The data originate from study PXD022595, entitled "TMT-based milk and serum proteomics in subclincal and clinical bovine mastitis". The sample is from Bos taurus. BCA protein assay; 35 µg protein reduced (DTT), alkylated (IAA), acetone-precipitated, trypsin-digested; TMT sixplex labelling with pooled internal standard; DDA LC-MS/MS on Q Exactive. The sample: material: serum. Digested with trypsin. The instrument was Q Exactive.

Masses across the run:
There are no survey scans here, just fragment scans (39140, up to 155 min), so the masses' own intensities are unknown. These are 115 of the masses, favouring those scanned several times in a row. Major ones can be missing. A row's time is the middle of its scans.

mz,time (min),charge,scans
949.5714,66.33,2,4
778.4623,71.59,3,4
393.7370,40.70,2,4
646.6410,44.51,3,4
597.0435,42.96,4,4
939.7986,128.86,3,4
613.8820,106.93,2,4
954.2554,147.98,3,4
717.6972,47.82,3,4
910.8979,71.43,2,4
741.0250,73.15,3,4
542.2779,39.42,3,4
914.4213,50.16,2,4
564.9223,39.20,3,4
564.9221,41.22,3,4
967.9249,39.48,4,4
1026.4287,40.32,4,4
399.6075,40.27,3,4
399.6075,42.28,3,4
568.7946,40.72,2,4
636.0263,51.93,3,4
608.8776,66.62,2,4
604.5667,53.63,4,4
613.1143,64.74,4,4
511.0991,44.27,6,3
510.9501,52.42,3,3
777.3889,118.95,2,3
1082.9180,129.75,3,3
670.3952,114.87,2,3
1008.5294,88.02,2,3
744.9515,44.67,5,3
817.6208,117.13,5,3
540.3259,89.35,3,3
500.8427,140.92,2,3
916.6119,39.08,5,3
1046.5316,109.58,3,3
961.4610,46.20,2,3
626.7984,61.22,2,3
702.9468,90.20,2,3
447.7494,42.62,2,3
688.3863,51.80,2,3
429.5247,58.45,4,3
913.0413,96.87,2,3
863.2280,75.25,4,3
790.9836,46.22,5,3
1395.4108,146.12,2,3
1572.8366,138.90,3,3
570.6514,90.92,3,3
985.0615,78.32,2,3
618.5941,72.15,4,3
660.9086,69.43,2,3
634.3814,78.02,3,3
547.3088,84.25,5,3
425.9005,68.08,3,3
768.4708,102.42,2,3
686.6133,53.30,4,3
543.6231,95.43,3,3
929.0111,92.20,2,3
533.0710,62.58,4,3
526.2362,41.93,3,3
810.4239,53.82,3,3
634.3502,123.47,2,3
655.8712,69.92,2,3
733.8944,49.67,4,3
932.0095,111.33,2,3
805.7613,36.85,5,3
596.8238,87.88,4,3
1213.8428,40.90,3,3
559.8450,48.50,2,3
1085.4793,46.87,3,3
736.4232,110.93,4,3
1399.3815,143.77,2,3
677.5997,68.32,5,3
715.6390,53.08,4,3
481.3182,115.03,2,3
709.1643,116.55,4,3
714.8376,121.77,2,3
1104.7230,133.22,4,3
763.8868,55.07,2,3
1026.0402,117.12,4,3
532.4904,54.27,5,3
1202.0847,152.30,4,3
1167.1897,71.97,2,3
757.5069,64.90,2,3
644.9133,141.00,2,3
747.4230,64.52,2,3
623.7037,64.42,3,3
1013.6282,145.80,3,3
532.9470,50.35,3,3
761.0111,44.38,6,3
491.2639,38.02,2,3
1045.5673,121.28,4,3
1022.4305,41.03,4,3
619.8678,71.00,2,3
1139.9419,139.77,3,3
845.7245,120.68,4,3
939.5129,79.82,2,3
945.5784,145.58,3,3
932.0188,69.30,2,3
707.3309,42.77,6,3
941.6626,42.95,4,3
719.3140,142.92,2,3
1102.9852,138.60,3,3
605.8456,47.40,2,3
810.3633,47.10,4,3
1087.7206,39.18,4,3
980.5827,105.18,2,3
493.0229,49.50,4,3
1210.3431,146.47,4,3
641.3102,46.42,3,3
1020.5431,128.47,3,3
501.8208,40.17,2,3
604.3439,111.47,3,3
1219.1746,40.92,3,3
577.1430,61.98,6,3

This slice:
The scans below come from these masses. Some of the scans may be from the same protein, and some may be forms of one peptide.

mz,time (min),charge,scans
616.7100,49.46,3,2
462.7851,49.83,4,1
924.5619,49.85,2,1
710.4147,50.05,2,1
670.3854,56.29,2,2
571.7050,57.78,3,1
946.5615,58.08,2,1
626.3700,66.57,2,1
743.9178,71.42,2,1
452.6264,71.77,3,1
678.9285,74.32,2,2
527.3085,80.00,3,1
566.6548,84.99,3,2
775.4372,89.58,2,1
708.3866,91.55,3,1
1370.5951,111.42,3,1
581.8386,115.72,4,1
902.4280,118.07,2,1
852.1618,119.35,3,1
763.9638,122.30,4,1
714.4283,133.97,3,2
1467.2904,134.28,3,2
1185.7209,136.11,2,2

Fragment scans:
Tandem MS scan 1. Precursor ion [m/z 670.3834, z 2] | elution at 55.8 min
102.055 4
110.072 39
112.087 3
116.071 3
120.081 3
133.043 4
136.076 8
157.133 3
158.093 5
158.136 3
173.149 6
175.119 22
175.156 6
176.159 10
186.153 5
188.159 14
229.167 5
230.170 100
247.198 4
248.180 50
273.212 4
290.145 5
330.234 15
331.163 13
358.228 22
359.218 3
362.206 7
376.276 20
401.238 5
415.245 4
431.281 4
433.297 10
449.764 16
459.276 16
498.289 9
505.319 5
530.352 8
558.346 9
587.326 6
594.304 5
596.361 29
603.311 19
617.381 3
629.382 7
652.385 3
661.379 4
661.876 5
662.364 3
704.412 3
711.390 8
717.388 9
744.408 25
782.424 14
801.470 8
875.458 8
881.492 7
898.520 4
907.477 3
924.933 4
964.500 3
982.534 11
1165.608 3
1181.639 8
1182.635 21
What each peak is:
376.28: y1 +K[TMT6plex]
433.30: y2 +G
596.36: y3 +Y
711.39: y4 +D
782.42: y5 +A
881.49: y6 +V
982.53: y7 +T
358.23: b1 +[TMT6plex]-Q
459.28: b2 +T
558.35: b3 +V
629.38: b4 +A
744.41: b5 +D
907.48: b6 +Y
964.50: b7 +G
330.23: a1
431.28: a2
530.35: a3
661.38: p-H2O 2+
661.88: p-NH3 2+
136.08: imm(Y)
230.17: tag ion
Hits: {"[TMT6plex]-QTVADYGK[TMT6plex]": "99%"}

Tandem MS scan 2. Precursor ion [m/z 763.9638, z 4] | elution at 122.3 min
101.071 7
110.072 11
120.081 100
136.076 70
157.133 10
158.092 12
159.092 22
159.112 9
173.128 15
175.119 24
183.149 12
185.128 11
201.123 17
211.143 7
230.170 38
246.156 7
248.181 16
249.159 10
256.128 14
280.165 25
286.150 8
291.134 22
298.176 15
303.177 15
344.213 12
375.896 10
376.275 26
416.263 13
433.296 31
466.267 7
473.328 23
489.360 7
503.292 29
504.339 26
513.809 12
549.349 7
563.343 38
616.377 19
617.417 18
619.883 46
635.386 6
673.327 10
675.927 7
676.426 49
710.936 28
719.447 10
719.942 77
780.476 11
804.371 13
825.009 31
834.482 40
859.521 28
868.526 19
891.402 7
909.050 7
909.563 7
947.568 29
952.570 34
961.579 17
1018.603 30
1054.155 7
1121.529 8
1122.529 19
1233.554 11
What each peak is:
175.12: y1 +R
246.16: y2 +A
303.18: y3 +G
416.26: y4 +L
503.29: y5 +S
616.38: y6 +L
834.48: y8 +AF
947.57: y9 +L
1018.60: y10 +A
344.21: b1 +[TMT6plex]-N
513.81: b5 2+
563.34: b6 2+ +V
619.88: b7 2+ +I
676.43: b8 2+ +L
719.94: b9 2+ +S
825.01: b11 2+ +PL
868.53: b12 2+ +S
961.58: b14 2+ +VS
158.09: y1-NH3
286.15: y3-NH3
710.94: b9-H2O 2+
859.52: b12-H2O 2+
909.05: b13-H2O 2+
952.57: b14-H2O 2+
157.13: internal IA-CO
173.13: internal LS-CO
183.15: internal PL-CO
185.13: internal IA
201.12: internal LS
211.14: internal PL
280.17: internal LSP-H2O
298.18: internal LSP
120.08: imm(F)
230.17: tag ion
Hits: {"[TMT6plex]-NPNK[TMT6plex]NVILSPLSVSIALAFLSLGAR": "99%"}

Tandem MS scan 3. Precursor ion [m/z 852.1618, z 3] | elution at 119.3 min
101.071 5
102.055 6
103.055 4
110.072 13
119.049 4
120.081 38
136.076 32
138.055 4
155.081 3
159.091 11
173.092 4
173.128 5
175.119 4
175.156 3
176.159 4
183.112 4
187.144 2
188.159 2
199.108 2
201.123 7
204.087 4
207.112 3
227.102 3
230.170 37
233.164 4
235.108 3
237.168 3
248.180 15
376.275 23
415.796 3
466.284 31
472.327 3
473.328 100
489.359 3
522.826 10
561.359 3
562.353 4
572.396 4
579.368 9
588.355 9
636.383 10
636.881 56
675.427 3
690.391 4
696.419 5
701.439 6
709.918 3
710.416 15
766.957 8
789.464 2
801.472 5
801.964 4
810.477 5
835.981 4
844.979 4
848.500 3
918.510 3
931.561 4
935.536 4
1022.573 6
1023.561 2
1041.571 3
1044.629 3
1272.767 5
What each peak is:
376.28: y1 +K[TMT6plex]
473.33: y2 +P
237.17: y2 2+
588.36: y3 +D
701.44: y4 +I
848.50: y5 +F
935.54: y6 +S
1022.57: y7 +S
931.56: b5
466.28: b5 2+
522.83: b6 2+ +L
579.37: b7 2+ +L
636.88: b8 2+ +N[Deamidated]
710.42: b9 2+ +F
766.96: b10 2+ +L
810.48: b11 2+ +S
1041.57: b15 2+
918.51: y6-NH3
801.47: b11-H2O 2+
801.96: b11-NH3 2+
844.98: b12-H2O 2+
173.13: internal LS-CO
183.11: internal LS-H2O
201.12: internal LS
207.11: internal SF-CO
235.11: internal SF
120.08: imm(F)
230.17: tag ion
Hits: {"[TMT6plex]-K[TMT6plex]AGTDLLN[Deamidated]FLSSFIDPK[TMT6plex]": "99%"}

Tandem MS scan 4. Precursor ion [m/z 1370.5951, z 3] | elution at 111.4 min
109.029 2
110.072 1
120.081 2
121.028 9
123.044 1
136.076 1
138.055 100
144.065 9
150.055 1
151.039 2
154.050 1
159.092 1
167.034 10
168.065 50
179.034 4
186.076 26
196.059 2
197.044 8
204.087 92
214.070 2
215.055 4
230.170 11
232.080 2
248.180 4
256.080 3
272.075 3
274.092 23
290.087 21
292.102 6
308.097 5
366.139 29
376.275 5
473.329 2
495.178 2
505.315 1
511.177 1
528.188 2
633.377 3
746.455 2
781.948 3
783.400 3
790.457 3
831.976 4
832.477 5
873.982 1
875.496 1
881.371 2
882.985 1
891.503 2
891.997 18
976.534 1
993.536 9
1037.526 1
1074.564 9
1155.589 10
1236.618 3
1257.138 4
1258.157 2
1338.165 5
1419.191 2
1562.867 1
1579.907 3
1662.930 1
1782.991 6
What each peak is:
376.28: y1 +K[TMT6plex]
505.32: y2 +E
633.38: y3 +Q
746.46: y4 +I
875.50: y5 +E
976.53: y6 +T
138.06: HexNAc fragment oxonium
144.07: HexNAc fragment oxonium
168.07: HexNAc-2H2O oxonium
186.08: HexNAc-H2O oxonium
204.09: HexNAc oxonium
274.09: NeuAc-H2O oxonium
290.09: NeuGc-H2O oxonium
292.10: NeuAc oxonium
308.10: NeuGc oxonium
366.14: HexHexNAc oxonium
528.19: Hex2HexNAc oxonium
790.46: Y0 2+
892.00: Y1 2+
993.54: Y2 2+
1074.56: Y3 2+
1155.59: Y4 2+
1236.62: Y5 2+
1579.91: Y0
1782.99: Y1
120.08: imm(F)
230.17: tag ion
Hits: {"[TMT6plex]-FN[Glycan:HexNAc4Hex5NeuAc1NeuGc2]LTEIQEK[TMT6plex] picked at isotope +2": "90%"}

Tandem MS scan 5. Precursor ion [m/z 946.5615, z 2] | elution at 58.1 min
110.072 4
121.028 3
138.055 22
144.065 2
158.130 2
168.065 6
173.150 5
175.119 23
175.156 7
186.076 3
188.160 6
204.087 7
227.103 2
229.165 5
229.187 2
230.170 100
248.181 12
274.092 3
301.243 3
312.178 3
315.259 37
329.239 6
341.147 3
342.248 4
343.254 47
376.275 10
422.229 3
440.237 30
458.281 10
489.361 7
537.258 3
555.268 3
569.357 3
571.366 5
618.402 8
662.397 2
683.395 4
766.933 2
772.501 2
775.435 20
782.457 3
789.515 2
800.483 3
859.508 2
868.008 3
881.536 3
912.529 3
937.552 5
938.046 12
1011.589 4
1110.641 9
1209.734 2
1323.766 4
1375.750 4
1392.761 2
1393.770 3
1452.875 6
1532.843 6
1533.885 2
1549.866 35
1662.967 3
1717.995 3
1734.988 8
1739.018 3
What each peak is:
175.12: y1 +R
312.18: y2 +H
440.24: y3 +Q
555.27: y4 +D
912.53: y5 +K[TMT6plex]
1011.59: y6 +V
1110.64: y7 +V
1209.73: y8 +V
1323.77: y9 +N
662.40: y9 2+
1549.87: y11 +PE
775.44: y11 2+
343.25: b1 +[TMT6plex]-L
569.36: b3 +PE
683.40: b4 +N
782.46: b5 +V
881.54: b6 +V
1452.88: b9 +VK[TMT6plex]D
1718.00: b11 +QH
859.51: b11 2+
422.23: y3-H2O
537.26: y4-H2O
1532.84: y11-NH3
766.93: y11-NH3 2+
315.26: a1
937.55: p-H2O 2+
938.05: p-NH3 2+
227.10: internal PE
341.15: internal PEN
110.07: imm(H)
230.17: tag ion
Hits: {"[TMT6plex]-LPENVVVK[TMT6plex]DQHR": "99%"}

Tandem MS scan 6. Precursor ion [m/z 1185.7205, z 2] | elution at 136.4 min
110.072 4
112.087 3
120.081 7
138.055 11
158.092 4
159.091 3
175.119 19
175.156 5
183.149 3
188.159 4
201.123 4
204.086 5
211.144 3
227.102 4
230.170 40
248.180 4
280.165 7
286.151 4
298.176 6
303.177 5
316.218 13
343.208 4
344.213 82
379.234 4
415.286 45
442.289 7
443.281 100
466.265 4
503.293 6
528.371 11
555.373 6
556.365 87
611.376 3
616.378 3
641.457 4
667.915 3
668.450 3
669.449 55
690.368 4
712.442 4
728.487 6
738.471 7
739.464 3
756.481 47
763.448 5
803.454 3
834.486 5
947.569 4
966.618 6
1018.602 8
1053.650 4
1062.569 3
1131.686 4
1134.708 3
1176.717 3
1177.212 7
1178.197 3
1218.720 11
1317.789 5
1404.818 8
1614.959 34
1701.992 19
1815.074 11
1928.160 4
Against scan 2, the neutral mass is about 682.40 Da lighter. Recurring here: scan 2's b1, y1, y3, y5, y6, y8, y9 and y10.
What each peak is:
175.12: y1 +R
303.18: y3 +GA
503.29: y5 +SL
616.38: y6 +L
763.45: y7 +F
834.49: y8 +A
947.57: y9 +L
1018.60: y10 +A
1131.69: y11 +I
1218.72: y12 +S
1317.79: y13 +V
1404.82: y14 +S
1614.96: y16 +PL
1701.99: y17 +S
1815.07: y18 +L
1928.16: y19 +I
344.21: b1 +[TMT6plex]-N
443.28: b2 +V
556.37: b3 +I
669.45: b4 +L
756.48: b5 +S
966.62: b7 +PL
1053.65: b8 +S
158.09: y1-NH3
286.15: y3-NH3
738.47: b5-H2O
1134.71: b9-H2O
316.22: a1
415.29: a2
528.37: a3
641.46: a4
728.49: a5
1176.72: p-H2O 2+
1177.21: p-NH3 2+
183.15: internal PL-CO
201.12: internal LS
211.14: internal PL
280.17: internal LSP-H2O
298.18: internal LSP
112.09: imm(R-NH3)
120.08: imm(F)
230.17: tag ion
Hits: {"[TMT6plex]-NVILSPLSVSIALAFLSLGAR": "99%"}

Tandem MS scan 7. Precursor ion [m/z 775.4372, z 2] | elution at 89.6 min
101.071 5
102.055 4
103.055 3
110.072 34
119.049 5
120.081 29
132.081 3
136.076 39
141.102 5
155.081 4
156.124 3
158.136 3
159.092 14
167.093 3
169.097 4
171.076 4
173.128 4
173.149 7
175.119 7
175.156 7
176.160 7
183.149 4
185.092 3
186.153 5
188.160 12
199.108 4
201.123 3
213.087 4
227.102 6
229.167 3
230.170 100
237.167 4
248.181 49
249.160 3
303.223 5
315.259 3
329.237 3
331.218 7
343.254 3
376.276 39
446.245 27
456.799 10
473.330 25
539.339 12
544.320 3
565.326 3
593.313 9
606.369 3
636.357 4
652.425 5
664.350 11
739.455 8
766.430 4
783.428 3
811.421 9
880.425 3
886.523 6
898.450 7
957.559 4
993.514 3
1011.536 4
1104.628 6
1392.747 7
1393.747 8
What each peak is:
376.28: y1 +K[TMT6plex]
539.34: y2 +Y
652.43: y3 +L
739.46: y4 +S
886.52: y5 +F
957.56: y6 +A
1104.63: y7 +F
331.22: b1 +[TMT6plex]-T
446.25: b2 +D
593.31: b3 +F
664.35: b4 +A
811.42: b5 +F
898.45: b6 +S
1011.54: b7 +L
993.51: b7-H2O
303.22: a1
636.36: a4
783.43: a5
766.43: p-H2O 2+
120.08: imm(F)
136.08: imm(Y)
230.17: tag ion
Hits: {"[TMT6plex]-TDFAFSLYK[TMT6plex]": "99%"}

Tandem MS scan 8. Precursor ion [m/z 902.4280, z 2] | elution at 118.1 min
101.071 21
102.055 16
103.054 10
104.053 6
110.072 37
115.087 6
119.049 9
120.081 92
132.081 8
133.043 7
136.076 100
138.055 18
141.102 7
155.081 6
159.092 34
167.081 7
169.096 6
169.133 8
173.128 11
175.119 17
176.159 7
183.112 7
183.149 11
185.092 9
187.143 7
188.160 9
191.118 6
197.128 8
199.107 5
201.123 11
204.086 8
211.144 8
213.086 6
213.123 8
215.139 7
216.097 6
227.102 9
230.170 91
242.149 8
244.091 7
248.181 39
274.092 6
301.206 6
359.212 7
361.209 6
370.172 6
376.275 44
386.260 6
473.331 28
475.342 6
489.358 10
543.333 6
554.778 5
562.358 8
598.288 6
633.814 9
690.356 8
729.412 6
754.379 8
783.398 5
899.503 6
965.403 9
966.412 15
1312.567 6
What each peak is: nothing assigned
Hits: unassigned

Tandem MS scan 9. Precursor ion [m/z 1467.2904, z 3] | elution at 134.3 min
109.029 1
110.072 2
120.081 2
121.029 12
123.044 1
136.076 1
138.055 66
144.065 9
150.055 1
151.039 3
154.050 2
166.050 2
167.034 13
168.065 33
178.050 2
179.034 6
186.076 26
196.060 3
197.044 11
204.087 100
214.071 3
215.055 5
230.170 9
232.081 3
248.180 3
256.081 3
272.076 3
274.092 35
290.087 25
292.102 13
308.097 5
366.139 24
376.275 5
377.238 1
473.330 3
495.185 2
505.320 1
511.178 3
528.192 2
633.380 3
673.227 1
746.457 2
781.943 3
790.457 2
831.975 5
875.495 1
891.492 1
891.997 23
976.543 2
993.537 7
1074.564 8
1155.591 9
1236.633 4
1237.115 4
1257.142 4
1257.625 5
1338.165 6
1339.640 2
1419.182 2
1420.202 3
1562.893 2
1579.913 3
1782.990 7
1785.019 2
What each peak is:
376.28: y1 +K[TMT6plex]
505.32: y2 +E
633.38: y3 +Q
746.46: y4 +I
875.50: y5 +E
976.54: y6 +T
377.24: b1 +[TMT6plex]-F
138.06: HexNAc fragment oxonium
144.07: HexNAc fragment oxonium
168.07: HexNAc-2H2O oxonium
186.08: HexNAc-H2O oxonium
204.09: HexNAc oxonium
274.09: NeuAc-H2O oxonium
292.10: NeuAc oxonium
366.14: HexHexNAc oxonium
528.19: Hex2HexNAc oxonium
790.46: Y0 2+
892.00: Y1 2+
993.54: Y2 2+
1074.56: Y3 2+
1155.59: Y4 2+
1236.63: Y5 2+
1579.91: Y0
1782.99: Y1
120.08: imm(F)
230.17: tag ion
Hits: {"[TMT6plex]-FNLTEIQEK[TMT6plex] plus an N-glycan near 2820 Da; its composition is open": "90%"}

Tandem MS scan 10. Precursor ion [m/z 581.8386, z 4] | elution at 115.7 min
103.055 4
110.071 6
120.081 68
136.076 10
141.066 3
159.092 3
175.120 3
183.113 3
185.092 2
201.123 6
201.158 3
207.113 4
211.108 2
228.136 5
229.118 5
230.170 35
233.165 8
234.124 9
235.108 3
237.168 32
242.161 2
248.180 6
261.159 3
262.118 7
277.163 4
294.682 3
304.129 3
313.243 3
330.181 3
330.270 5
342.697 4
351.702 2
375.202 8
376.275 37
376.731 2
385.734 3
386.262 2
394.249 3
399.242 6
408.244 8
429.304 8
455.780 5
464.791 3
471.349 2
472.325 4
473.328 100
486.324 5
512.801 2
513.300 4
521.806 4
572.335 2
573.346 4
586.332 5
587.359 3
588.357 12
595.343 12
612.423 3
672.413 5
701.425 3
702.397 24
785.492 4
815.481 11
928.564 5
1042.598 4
Relative to scan 3, the neutral mass is about 230.14 Da lighter. Shared peaks include that scan's y1, y2, y2 2+ and y3. Moved by the same mass, divided by the ion's charge: that scan's b8 2+ to 521.81, b9 2+ to 595.34.
What each peak is:
376.28: y1 +K[TMT6plex]
473.33: y2 +P
237.17: y2 2+
588.36: y3 +D
294.68: y3 2+
429.30: b2 +K[TMT6plex]A
486.32: b3 +G
702.40: b5 +TD
351.70: b5 2+
815.48: b6 +L
408.24: b6 2+
928.56: b7 +L
464.79: b7 2+
1042.60: b8 +N
521.81: b8 2+
595.34: b9 2+ +F
342.70: b5-H2O 2+
399.24: b6-H2O 2+
455.78: b7-H2O 2+
512.80: b8-H2O 2+
513.30: b8-NH3 2+
586.33: b9-H2O 2+
330.27: a1
183.11: internal LS-H2O
201.12: internal LS
207.11: internal SF-CO
228.14: internal LN
229.12: internal DL
233.17: internal FL-CO
234.12: internal NF-CO
235.11: internal SF
261.16: internal FL
262.12: internal NF
375.20: internal LNF
120.08: imm(F)
230.17: tag ion
Hits: {"K[TMT6plex]AGTDLLNFLSSFIDPK[TMT6plex]": "75%", "[TMT6plex]-KAGTDLLNFLSSFIDPK[TMT6plex]": "15%"}
Same sequence; the site is what is uncertain.

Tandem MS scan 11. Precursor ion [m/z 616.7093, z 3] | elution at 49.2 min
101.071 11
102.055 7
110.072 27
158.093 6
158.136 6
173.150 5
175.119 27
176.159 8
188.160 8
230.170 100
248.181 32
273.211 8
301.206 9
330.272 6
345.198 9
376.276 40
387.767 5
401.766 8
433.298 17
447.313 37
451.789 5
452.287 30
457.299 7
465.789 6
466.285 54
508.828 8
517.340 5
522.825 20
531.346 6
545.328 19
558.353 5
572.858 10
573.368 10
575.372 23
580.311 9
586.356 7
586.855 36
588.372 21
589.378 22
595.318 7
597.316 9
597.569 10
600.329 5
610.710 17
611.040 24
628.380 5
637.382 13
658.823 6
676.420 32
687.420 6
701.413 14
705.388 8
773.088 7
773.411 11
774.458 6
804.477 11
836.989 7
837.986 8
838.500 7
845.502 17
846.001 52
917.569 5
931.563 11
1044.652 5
What each peak is:
376.28: y1 +K[TMT6plex]
447.31: y2 +A
575.37: y3 +Q
676.42: y4 +T
804.48: y5 +Q
917.57: y6 +L
774.46: y10 2+
301.21: b1 +[TMT6plex]-A
401.77: b4 2+ +K[TMT6plex]GS
931.56: b5 +E
466.29: b5 2+
1044.65: b6 +L
522.83: b6 2+
586.86: b7 2+ +Q
637.38: b8 2+ +T
701.41: b9 2+ +Q
558.35: y3-NH3
628.38: b8-H2O 2+
273.21: a1
610.71: p-H2O 3+
611.04: p-NH3 3+
101.07: imm(Q)
102.06: imm(E)
230.17: tag ion
Hits: {"[TMT6plex]-AK[TMT6plex]GSELQTQAK[TMT6plex]": "99%"}

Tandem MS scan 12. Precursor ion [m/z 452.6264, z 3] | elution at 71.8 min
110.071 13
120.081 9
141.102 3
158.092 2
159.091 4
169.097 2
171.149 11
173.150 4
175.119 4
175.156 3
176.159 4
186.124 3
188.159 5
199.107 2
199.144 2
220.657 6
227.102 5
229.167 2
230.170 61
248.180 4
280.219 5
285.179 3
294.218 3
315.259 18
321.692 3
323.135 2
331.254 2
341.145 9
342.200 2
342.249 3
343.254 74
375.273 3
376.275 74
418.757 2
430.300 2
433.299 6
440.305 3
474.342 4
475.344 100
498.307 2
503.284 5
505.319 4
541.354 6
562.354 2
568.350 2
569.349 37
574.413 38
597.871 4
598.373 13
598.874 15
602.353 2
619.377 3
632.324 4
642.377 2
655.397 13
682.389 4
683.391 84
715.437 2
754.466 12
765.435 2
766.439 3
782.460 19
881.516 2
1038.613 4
Against scan 5, the neutral mass is about 536.25 Da lighter. The peaks in common include scan 5's b1, b3, b4 and b5. Shifted by that mass: scan 5's y5 to 376.28 (y1 here), y6 to 475.34 (y2 here).
What each peak is:
376.28: y1 +K[TMT6plex]
475.34: y2 +V
574.41: y3 +V
343.25: b1 +[TMT6plex]-L
440.31: b2 +P
569.35: b3 +E
683.39: b4 +N
782.46: b5 +V
498.31: y7-H2O 2+
765.44: b5-NH3
315.26: a1
541.35: a3
655.40: a4
754.47: a5
171.15: internal VV-CO
199.11: internal PE-CO
199.14: internal VV
227.10: internal PE
323.14: internal PEN-H2O
341.15: internal PEN
230.17: tag ion
Hits: {"[TMT6plex]-LPENVVVK[TMT6plex]": "99%"}

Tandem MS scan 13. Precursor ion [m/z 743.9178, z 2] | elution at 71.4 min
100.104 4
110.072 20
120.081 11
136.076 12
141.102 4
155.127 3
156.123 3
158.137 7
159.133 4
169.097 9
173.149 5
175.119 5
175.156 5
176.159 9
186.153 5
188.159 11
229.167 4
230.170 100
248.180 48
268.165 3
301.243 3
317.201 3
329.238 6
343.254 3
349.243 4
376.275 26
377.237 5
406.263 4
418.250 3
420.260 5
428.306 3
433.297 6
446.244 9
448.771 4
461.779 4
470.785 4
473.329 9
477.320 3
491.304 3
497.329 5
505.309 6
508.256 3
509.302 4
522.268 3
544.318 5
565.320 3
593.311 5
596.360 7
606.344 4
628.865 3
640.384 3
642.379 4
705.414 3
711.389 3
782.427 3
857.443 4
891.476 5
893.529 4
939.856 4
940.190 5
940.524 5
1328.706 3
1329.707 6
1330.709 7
Relative to scan 1, the neutral mass is about 147.07 Da heavier. Shared peaks include that scan's y1, y2, y3, y4 and y5. Shifted by that mass: that scan's b2 to 606.34 (b3 here), b3 to 705.41 (b4 here), b5 to 891.48 (b6 here).
What each peak is:
376.28: y1 +K[TMT6plex]
433.30: y2 +G
596.36: y3 +Y
711.39: y4 +D
782.43: y5 +A
377.24: b1 +[TMT6plex]-F
606.34: b3 +QT
705.41: b4 +V
891.48: b6 +AD
349.24: a1
120.08: imm(F)
136.08: imm(Y)
230.17: tag ion
Hits: {"[TMT6plex]-FQTVADYGK[TMT6plex]": "99%"}

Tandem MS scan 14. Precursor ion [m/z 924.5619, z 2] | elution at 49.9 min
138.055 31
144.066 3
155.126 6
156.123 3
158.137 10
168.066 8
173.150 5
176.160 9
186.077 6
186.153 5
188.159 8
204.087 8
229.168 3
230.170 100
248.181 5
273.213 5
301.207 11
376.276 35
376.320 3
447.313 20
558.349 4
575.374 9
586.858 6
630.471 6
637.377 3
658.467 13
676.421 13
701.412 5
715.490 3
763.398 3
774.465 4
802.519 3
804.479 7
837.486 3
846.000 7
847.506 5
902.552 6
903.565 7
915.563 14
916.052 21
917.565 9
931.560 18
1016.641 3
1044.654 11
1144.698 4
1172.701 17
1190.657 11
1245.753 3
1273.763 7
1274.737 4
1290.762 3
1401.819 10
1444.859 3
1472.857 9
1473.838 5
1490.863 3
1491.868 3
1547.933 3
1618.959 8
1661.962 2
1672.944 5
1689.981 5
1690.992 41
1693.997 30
Same neutral mass as scan 11, in a different charge state. The peaks in common include that scan's b9 2+, y1, y2, y3, y4, y5, y6 and y10 2+.
What each peak is:
376.28: y1 +K[TMT6plex]
447.31: y2 +A
575.37: y3 +Q
676.42: y4 +T
804.48: y5 +Q
917.57: y6 +L
1190.66: y9 +GSE
1547.93: y10 +K[TMT6plex]
774.47: y10 2+
301.21: b1 +[TMT6plex]-A
658.47: b2 +K[TMT6plex]
715.49: b3 +G
802.52: b4 +S
931.56: b5 +E
1044.65: b6 +L
1172.70: b7 +Q
586.86: b7 2+
1273.76: b8 +T
637.38: b8 2+
1401.82: b9 +Q
701.41: b9 2+
1472.86: b10 +A
558.35: y3-NH3
273.21: a1
630.47: a2
903.57: a5
1245.75: a8
1444.86: a10
915.56: p-H2O 2+
916.05: p-NH3 2+
230.17: tag ion
Hits: {"[TMT6plex]-AK[TMT6plex]GSELQTQAK[TMT6plex]": "99%"}

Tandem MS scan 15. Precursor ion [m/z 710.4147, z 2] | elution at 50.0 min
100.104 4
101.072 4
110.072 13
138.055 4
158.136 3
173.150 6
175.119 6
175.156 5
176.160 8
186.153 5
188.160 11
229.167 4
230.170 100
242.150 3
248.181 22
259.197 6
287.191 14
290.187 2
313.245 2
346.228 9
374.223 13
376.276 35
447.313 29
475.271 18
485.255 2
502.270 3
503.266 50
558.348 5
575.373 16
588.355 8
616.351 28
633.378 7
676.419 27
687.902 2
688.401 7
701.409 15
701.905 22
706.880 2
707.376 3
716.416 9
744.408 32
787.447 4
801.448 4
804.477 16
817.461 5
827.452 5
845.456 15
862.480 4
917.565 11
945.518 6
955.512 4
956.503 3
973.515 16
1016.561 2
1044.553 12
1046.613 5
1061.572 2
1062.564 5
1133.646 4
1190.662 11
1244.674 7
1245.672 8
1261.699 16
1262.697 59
Compared with scan 11, this peptide measures about 428.29 Da lighter. Recurring here: scan 11's y1, y2, y3, y4, y5 and y6. Shifted by that mass: scan 11's b5 to 503.27 (b3 here), b6 to 616.35 (b4 here).
What each peak is:
376.28: y1 +K[TMT6plex]
447.31: y2 +A
575.37: y3 +Q
676.42: y4 +T
804.48: y5 +Q
917.57: y6 +L
1046.61: y7 +E
1133.65: y8 +S
287.19: b1 +[TMT6plex]-G
374.22: b2 +S
503.27: b3 +E
616.35: b4 +L
744.41: b5 +Q
845.46: b6 +T
973.52: b7 +Q
1044.55: b8 +A
558.35: y3-NH3
787.45: y5-NH3
485.26: b3-H2O
827.45: b6-H2O
955.51: b7-H2O
259.20: a1
346.23: a2
475.27: a3
588.36: a4
716.42: a5
817.46: a6
945.52: a7
1016.56: a8
701.41: p-H2O 2+
701.91: p-NH3 2+
242.15: internal LQ
101.07: imm(Q)
230.17: tag ion
Hits: {"[TMT6plex]-GSELQTQAK[TMT6plex]": "99%"}

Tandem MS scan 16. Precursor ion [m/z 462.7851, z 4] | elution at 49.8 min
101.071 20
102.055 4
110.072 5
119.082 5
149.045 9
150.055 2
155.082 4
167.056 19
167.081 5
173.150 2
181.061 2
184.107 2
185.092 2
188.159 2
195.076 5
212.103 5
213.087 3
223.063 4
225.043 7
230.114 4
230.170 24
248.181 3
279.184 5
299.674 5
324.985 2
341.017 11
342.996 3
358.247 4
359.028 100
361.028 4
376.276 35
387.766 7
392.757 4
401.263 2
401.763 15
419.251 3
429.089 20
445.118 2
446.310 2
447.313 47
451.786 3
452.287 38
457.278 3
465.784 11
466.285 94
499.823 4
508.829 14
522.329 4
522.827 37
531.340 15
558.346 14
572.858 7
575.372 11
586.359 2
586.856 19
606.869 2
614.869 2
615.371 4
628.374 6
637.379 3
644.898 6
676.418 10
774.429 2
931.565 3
The same neutral mass as scan 14, in a different charge state and at about the same time. The peaks in common include scan 14's b5, b7 2+, b8 2+, y1, y2, y3 and y4.
What each peak is:
376.28: y1 +K[TMT6plex]
447.31: y2 +A
575.37: y3 +Q
676.42: y4 +T
358.25: b3 2+ +[TMT6plex]-AK[TMT6plex]G
401.76: b4 2+ +S
931.57: b5 +E
466.29: b5 2+
522.83: b6 2+ +L
586.86: b7 2+ +Q
637.38: b8 2+ +T
558.35: y3-NH3
392.76: b4-H2O 2+
457.28: b5-H2O 2+
628.37: b8-H2O 2+
212.10: internal QT-H2O
230.11: internal QT
101.07: imm(Q)
102.06: imm(E)
230.17: tag ion
Hits: {"[TMT6plex]-AK[TMT6plex]GSELQTQAK[TMT6plex]": "99%"}

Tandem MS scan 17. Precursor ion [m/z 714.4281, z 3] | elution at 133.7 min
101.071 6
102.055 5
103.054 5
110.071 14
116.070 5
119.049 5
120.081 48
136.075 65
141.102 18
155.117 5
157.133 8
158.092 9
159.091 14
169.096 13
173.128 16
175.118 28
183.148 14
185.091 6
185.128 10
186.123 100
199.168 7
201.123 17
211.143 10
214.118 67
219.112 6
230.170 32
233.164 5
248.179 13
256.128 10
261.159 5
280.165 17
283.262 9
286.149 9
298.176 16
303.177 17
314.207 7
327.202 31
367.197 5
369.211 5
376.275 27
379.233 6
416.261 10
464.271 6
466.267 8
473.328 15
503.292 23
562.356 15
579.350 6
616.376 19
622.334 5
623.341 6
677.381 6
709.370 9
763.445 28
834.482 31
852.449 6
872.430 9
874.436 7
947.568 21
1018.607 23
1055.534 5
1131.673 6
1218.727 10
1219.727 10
Compared with scan 6, the neutral mass is about 229.16 Da lighter. The peaks in common include that scan's y3, y5, y6, y7, y8, y9, y10 and y12. Moved by the same mass: that scan's b2 to 214.12, b3 to 327.20.
What each peak is:
175.12: y1 +R
303.18: y3 +GA
416.26: y4 +L
503.29: y5 +S
616.38: y6 +L
763.45: y7 +F
834.48: y8 +A
947.57: y9 +L
1018.61: y10 +A
1218.73: y12 +SI
214.12: b2 +NV
327.20: b3 +I
158.09: y1-NH3
286.15: y3-NH3
186.12: a2
157.13: internal IA-CO
173.13: internal LS-CO
183.15: internal PL-CO
185.09: internal SP
185.13: internal IA
201.12: internal LS
211.14: internal PL
219.11: internal AF
233.16: internal FL-CO
261.16: internal FL
280.17: internal LSP-H2O
298.18: internal LSP
314.21: internal ILS
120.08: imm(F)
1219.73: y12 isotope
Hits: {"NVILSPLSVSIALAFLSLGAR": "99%"}

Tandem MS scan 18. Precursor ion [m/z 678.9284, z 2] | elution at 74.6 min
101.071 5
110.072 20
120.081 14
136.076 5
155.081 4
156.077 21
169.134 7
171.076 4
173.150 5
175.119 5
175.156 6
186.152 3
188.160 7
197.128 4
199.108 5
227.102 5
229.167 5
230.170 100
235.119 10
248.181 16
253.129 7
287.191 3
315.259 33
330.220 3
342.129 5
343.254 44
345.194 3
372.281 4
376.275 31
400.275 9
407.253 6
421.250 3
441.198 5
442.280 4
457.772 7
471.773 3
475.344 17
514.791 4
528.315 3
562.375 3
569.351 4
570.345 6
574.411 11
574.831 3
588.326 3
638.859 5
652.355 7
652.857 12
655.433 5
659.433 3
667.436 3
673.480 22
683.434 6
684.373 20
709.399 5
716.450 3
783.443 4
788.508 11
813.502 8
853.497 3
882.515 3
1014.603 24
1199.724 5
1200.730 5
Relative to scan 12, this peptide measures about 0.98 Da heavier. The peaks in common include scan 12's b1, b3, y1, y2 and y3. Moved by the same mass: that scan's b4 to 684.37, b5 to 783.44.
What each peak is:
376.28: y1 +K[TMT6plex]
475.34: y2 +V
574.41: y3 +V
673.48: y4 +V
788.51: y5 +N[Deamidated]
1014.60: y7 +PE
343.25: b1 +[TMT6plex]-L
569.35: b3 +PE
684.37: b4 +N[Deamidated]
783.44: b5 +V
882.52: b6 +V
315.26: a1
342.13: internal PEN[Deamidated]
441.20: internal PEN[Deamidated]V
230.17: tag ion
Hits: {"[TMT6plex]-LPEN[Deamidated]VVVK[TMT6plex]": "99%"}

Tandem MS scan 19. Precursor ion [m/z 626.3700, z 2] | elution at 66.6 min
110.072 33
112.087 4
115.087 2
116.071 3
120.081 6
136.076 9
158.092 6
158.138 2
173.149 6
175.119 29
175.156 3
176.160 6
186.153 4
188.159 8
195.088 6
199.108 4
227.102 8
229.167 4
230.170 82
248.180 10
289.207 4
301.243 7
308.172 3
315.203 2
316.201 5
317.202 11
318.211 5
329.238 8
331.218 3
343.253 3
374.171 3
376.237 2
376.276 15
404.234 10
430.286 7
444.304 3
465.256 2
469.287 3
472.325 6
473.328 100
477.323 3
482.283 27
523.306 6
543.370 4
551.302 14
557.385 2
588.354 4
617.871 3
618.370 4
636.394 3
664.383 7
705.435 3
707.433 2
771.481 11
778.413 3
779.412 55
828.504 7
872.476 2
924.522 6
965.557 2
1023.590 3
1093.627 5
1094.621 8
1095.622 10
Against scan 3, the neutral mass is about 1302.74 Da lighter. Shared peaks include that scan's y1, y2 and y3.
What each peak is:
376.28: y1 +K[TMT6plex]
473.33: y2 +P
588.35: y3 +D
317.20: b1 +[TMT6plex]-S
404.23: b2 +S
551.30: b3 +F
664.38: b4 +I
779.41: b5 +D
289.21: a1
376.24: a2
523.31: a3
636.39: a4
120.08: imm(F)
230.17: tag ion
Hits: {"[TMT6plex]-SSFIDPK[TMT6plex]": "98%"}

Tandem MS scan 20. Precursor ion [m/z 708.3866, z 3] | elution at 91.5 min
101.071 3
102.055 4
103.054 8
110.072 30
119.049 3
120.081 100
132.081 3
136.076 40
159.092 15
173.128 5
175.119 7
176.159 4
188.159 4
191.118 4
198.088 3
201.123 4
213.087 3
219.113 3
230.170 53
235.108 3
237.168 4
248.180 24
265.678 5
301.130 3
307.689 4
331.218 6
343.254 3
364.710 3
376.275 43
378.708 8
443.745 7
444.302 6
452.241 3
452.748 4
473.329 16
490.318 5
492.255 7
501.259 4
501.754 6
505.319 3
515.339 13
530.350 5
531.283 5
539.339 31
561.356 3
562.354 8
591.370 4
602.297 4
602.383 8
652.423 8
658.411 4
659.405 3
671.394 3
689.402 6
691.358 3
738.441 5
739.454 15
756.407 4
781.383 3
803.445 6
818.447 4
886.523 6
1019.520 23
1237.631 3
Compared with scan 7, this peptide measures about 573.28 Da heavier. The peaks in common include scan 7's b1, y1, y2, y3, y4 and y5. Moved by the same mass: scan 7's b2 to 1019.52 (b8 here), b4 to 1237.63 (b10 here).
What each peak is:
376.28: y1 +K[TMT6plex]
539.34: y2 +Y
652.42: y3 +L
739.45: y4 +S
886.52: y5 +F
331.22: b1 +[TMT6plex]-T
444.30: b2 +L
515.34: b3 +A
689.40: b5 +SS
803.45: b6 +N
1019.52: b8 +TD
1237.63: b10 +FA
671.39: b5-H2O
173.13: internal SL-CO
191.12: internal FA-CO
201.12: internal SL
219.11: internal FA
235.11: internal FS
120.08: imm(F)
136.08: imm(Y)
230.17: tag ion
Hits: {"[TMT6plex]-TLASSNTDFAFSLYK[TMT6plex]": "99%"}

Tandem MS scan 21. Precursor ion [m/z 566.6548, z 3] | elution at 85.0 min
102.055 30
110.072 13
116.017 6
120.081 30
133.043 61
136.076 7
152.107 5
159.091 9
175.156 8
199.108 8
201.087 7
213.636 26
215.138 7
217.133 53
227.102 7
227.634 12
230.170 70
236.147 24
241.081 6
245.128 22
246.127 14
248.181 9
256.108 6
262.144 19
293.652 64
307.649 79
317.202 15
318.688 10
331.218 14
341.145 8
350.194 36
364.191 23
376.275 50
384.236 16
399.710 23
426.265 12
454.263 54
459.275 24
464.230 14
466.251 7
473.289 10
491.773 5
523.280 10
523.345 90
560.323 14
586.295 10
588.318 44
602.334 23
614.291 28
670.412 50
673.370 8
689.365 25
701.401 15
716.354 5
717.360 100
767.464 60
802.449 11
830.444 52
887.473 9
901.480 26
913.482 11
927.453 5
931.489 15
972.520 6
What each peak is:
376.28: y1 +K[TMT6plex]
523.35: y2 +F
670.41: y3 +F
767.46: y4 +P
384.24: y4 2+
331.22: b1 +[TMT6plex]-T
459.28: b2 +Q
588.32: b3 +E
717.36: b4 +E
830.44: b5 +L
931.49: b6 +T
913.48: b6-H2O
560.32: a3
689.37: a4
802.45: a5
102.06: imm(E)
120.08: imm(F)
230.17: tag ion
Hits: {"[TMT6plex]-TQEELTPFFK[TMT6plex]": "99%"}

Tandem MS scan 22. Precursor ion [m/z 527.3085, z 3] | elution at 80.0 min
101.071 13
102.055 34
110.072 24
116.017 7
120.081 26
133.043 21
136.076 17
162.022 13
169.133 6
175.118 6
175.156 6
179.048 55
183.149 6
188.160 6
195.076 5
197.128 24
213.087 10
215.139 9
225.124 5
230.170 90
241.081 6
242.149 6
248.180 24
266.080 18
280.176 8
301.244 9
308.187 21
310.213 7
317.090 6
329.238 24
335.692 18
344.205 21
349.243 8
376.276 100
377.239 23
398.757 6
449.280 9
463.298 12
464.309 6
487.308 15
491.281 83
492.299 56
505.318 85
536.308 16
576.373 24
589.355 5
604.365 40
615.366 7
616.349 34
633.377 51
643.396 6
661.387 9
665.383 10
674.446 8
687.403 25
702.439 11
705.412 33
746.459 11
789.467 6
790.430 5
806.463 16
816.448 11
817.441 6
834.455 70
What each peak is:
376.28: y1 +K[TMT6plex]
505.32: y2 +E
633.38: y3 +Q
746.46: y4 +I
377.24: b1 +[TMT6plex]-F
491.28: b2 +N
604.37: b3 +L
705.41: b4 +T
834.46: b5 +E
487.31: y2-H2O
615.37: y3-H2O
616.35: y3-NH3
308.19: y3-H2O 2+
687.40: b4-H2O
816.45: b5-H2O
349.24: a1
576.37: a3
806.46: a5
197.13: internal LT-H2O
215.14: internal LT
242.15: internal IQ
101.07: imm(Q)
102.06: imm(E)
120.08: imm(F)
230.17: tag ion
Hits: {"[TMT6plex]-FNLTEIQEK[TMT6plex]": "99%"}

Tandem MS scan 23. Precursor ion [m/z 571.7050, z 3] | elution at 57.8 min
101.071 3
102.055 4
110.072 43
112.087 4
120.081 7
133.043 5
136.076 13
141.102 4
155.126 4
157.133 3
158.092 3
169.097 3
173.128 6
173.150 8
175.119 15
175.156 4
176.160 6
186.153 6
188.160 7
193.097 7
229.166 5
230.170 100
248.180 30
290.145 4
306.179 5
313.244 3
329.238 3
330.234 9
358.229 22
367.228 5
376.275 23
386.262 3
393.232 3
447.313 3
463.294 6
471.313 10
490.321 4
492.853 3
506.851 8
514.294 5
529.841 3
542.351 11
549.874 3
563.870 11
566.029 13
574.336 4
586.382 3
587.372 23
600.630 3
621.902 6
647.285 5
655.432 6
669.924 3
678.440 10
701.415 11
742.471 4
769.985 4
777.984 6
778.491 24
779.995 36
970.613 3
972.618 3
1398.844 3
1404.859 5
What each peak is:
376.28: y1 +K[TMT6plex]
490.32: y2 +N
587.37: y3 +P
701.42: y4 +N
529.84: y5 2+ +K[TMT6plex]
586.38: y6 2+ +L
621.90: y7 2+ +A
678.44: y8 2+ +L
358.23: b1 +[TMT6plex]-Q
471.31: b2 +L
542.35: b3 +A
655.43: b4 +L
506.85: b5 2+ +K[TMT6plex]
563.87: b6 2+ +N
669.92: y8-NH3 2+
330.23: a1
566.03: p-NH3 3+
101.07: imm(Q)
230.17: tag ion
Hits: {"[TMT6plex]-QLALK[TMT6plex]NPNK[TMT6plex]": "99%"}

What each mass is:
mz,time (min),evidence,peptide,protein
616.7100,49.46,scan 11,[TMT6plex]-AK[TMT6plex]GSELQTQAK[TMT6plex],APOA2
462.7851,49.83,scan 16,[TMT6plex]-AK[TMT6plex]GSELQTQAK[TMT6plex],APOA2
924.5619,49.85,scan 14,[TMT6plex]-AK[TMT6plex]GSELQTQAK[TMT6plex],APOA2
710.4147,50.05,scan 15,[TMT6plex]-GSELQTQAK[TMT6plex],APOA2
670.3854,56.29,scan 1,[TMT6plex]-QTVADYGK[TMT6plex],APOA2
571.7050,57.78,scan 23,[TMT6plex]-QLALK[TMT6plex]NPNK[TMT6plex],SERPINA3-1 (or a close relative)
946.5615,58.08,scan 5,[TMT6plex]-LPENVVVK[TMT6plex]DQHR,SERPINA3-1 (or a close relative)
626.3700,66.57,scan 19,[TMT6plex]-SSFIDPK[TMT6plex],APOA2
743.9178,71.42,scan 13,[TMT6plex]-FQTVADYGK[TMT6plex],APOA2
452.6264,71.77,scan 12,[TMT6plex]-LPENVVVK[TMT6plex],SERPINA3-1 (or a close relative)
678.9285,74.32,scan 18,[TMT6plex]-LPEN[Deamidated]VVVK[TMT6plex],SERPINA3-1 (or a close relative)
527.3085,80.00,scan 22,[TMT6plex]-FNLTEIQEK[TMT6plex],SERPINA3-1 (or a close relative)
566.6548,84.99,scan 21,[TMT6plex]-TQEELTPFFK[TMT6plex],APOA2
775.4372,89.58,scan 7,[TMT6plex]-TDFAFSLYK[TMT6plex],SERPINA3-1 (or a close relative)
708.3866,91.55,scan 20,[TMT6plex]-TLASSNTDFAFSLYK[TMT6plex],SERPINA3-1 (or a close relative)
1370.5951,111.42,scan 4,[TMT6plex]-FN[Glycan:HexNAc4Hex5NeuAc1NeuGc2]LTEIQEK[TMT6plex] picked at isotope +2,SERPINA3-1 (or a close relative)
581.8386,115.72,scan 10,K[TMT6plex]AGTDLLNFLSSFIDPK[TMT6plex] (site uncertain),APOA2
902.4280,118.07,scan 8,no label,-
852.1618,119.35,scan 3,[TMT6plex]-K[TMT6plex]AGTDLLN[Deamidated]FLSSFIDPK[TMT6plex],APOA2
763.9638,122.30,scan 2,[TMT6plex]-NPNK[TMT6plex]NVILSPLSVSIALAFLSLGAR,SERPINA3-1 (or a close relative)
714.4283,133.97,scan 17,NVILSPLSVSIALAFLSLGAR,SERPINA3-1 (or a close relative)
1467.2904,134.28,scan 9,[TMT6plex]-FNLTEIQEK[TMT6plex] carrying about 2820 Da of N-glycan of unsettled composition,SERPINA3-1 (or a close relative)
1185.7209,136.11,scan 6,[TMT6plex]-NVILSPLSVSIALAFLSLGAR,SERPINA3-1 (or a close relative)

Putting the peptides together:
- Scans 1, 3, 10, 11, 13, 14, 15, 16, 19 and 21: 7 peptides of Apolipoprotein A-II (APOA2, P81644). These scans cover residues 38-46, 52-62 and 68-94 of its 100 residues.
- Scans 2, 4, 5, 6, 7, 9, 12, 17, 18, 20, 22 and 23: 8 peptides of Serpin A3-1 (SERPINA3-1, Q9TTE1). These scans cover residues 25-36, 42-86 and 99-107 of its 411 residues. Each could also come from a close relative.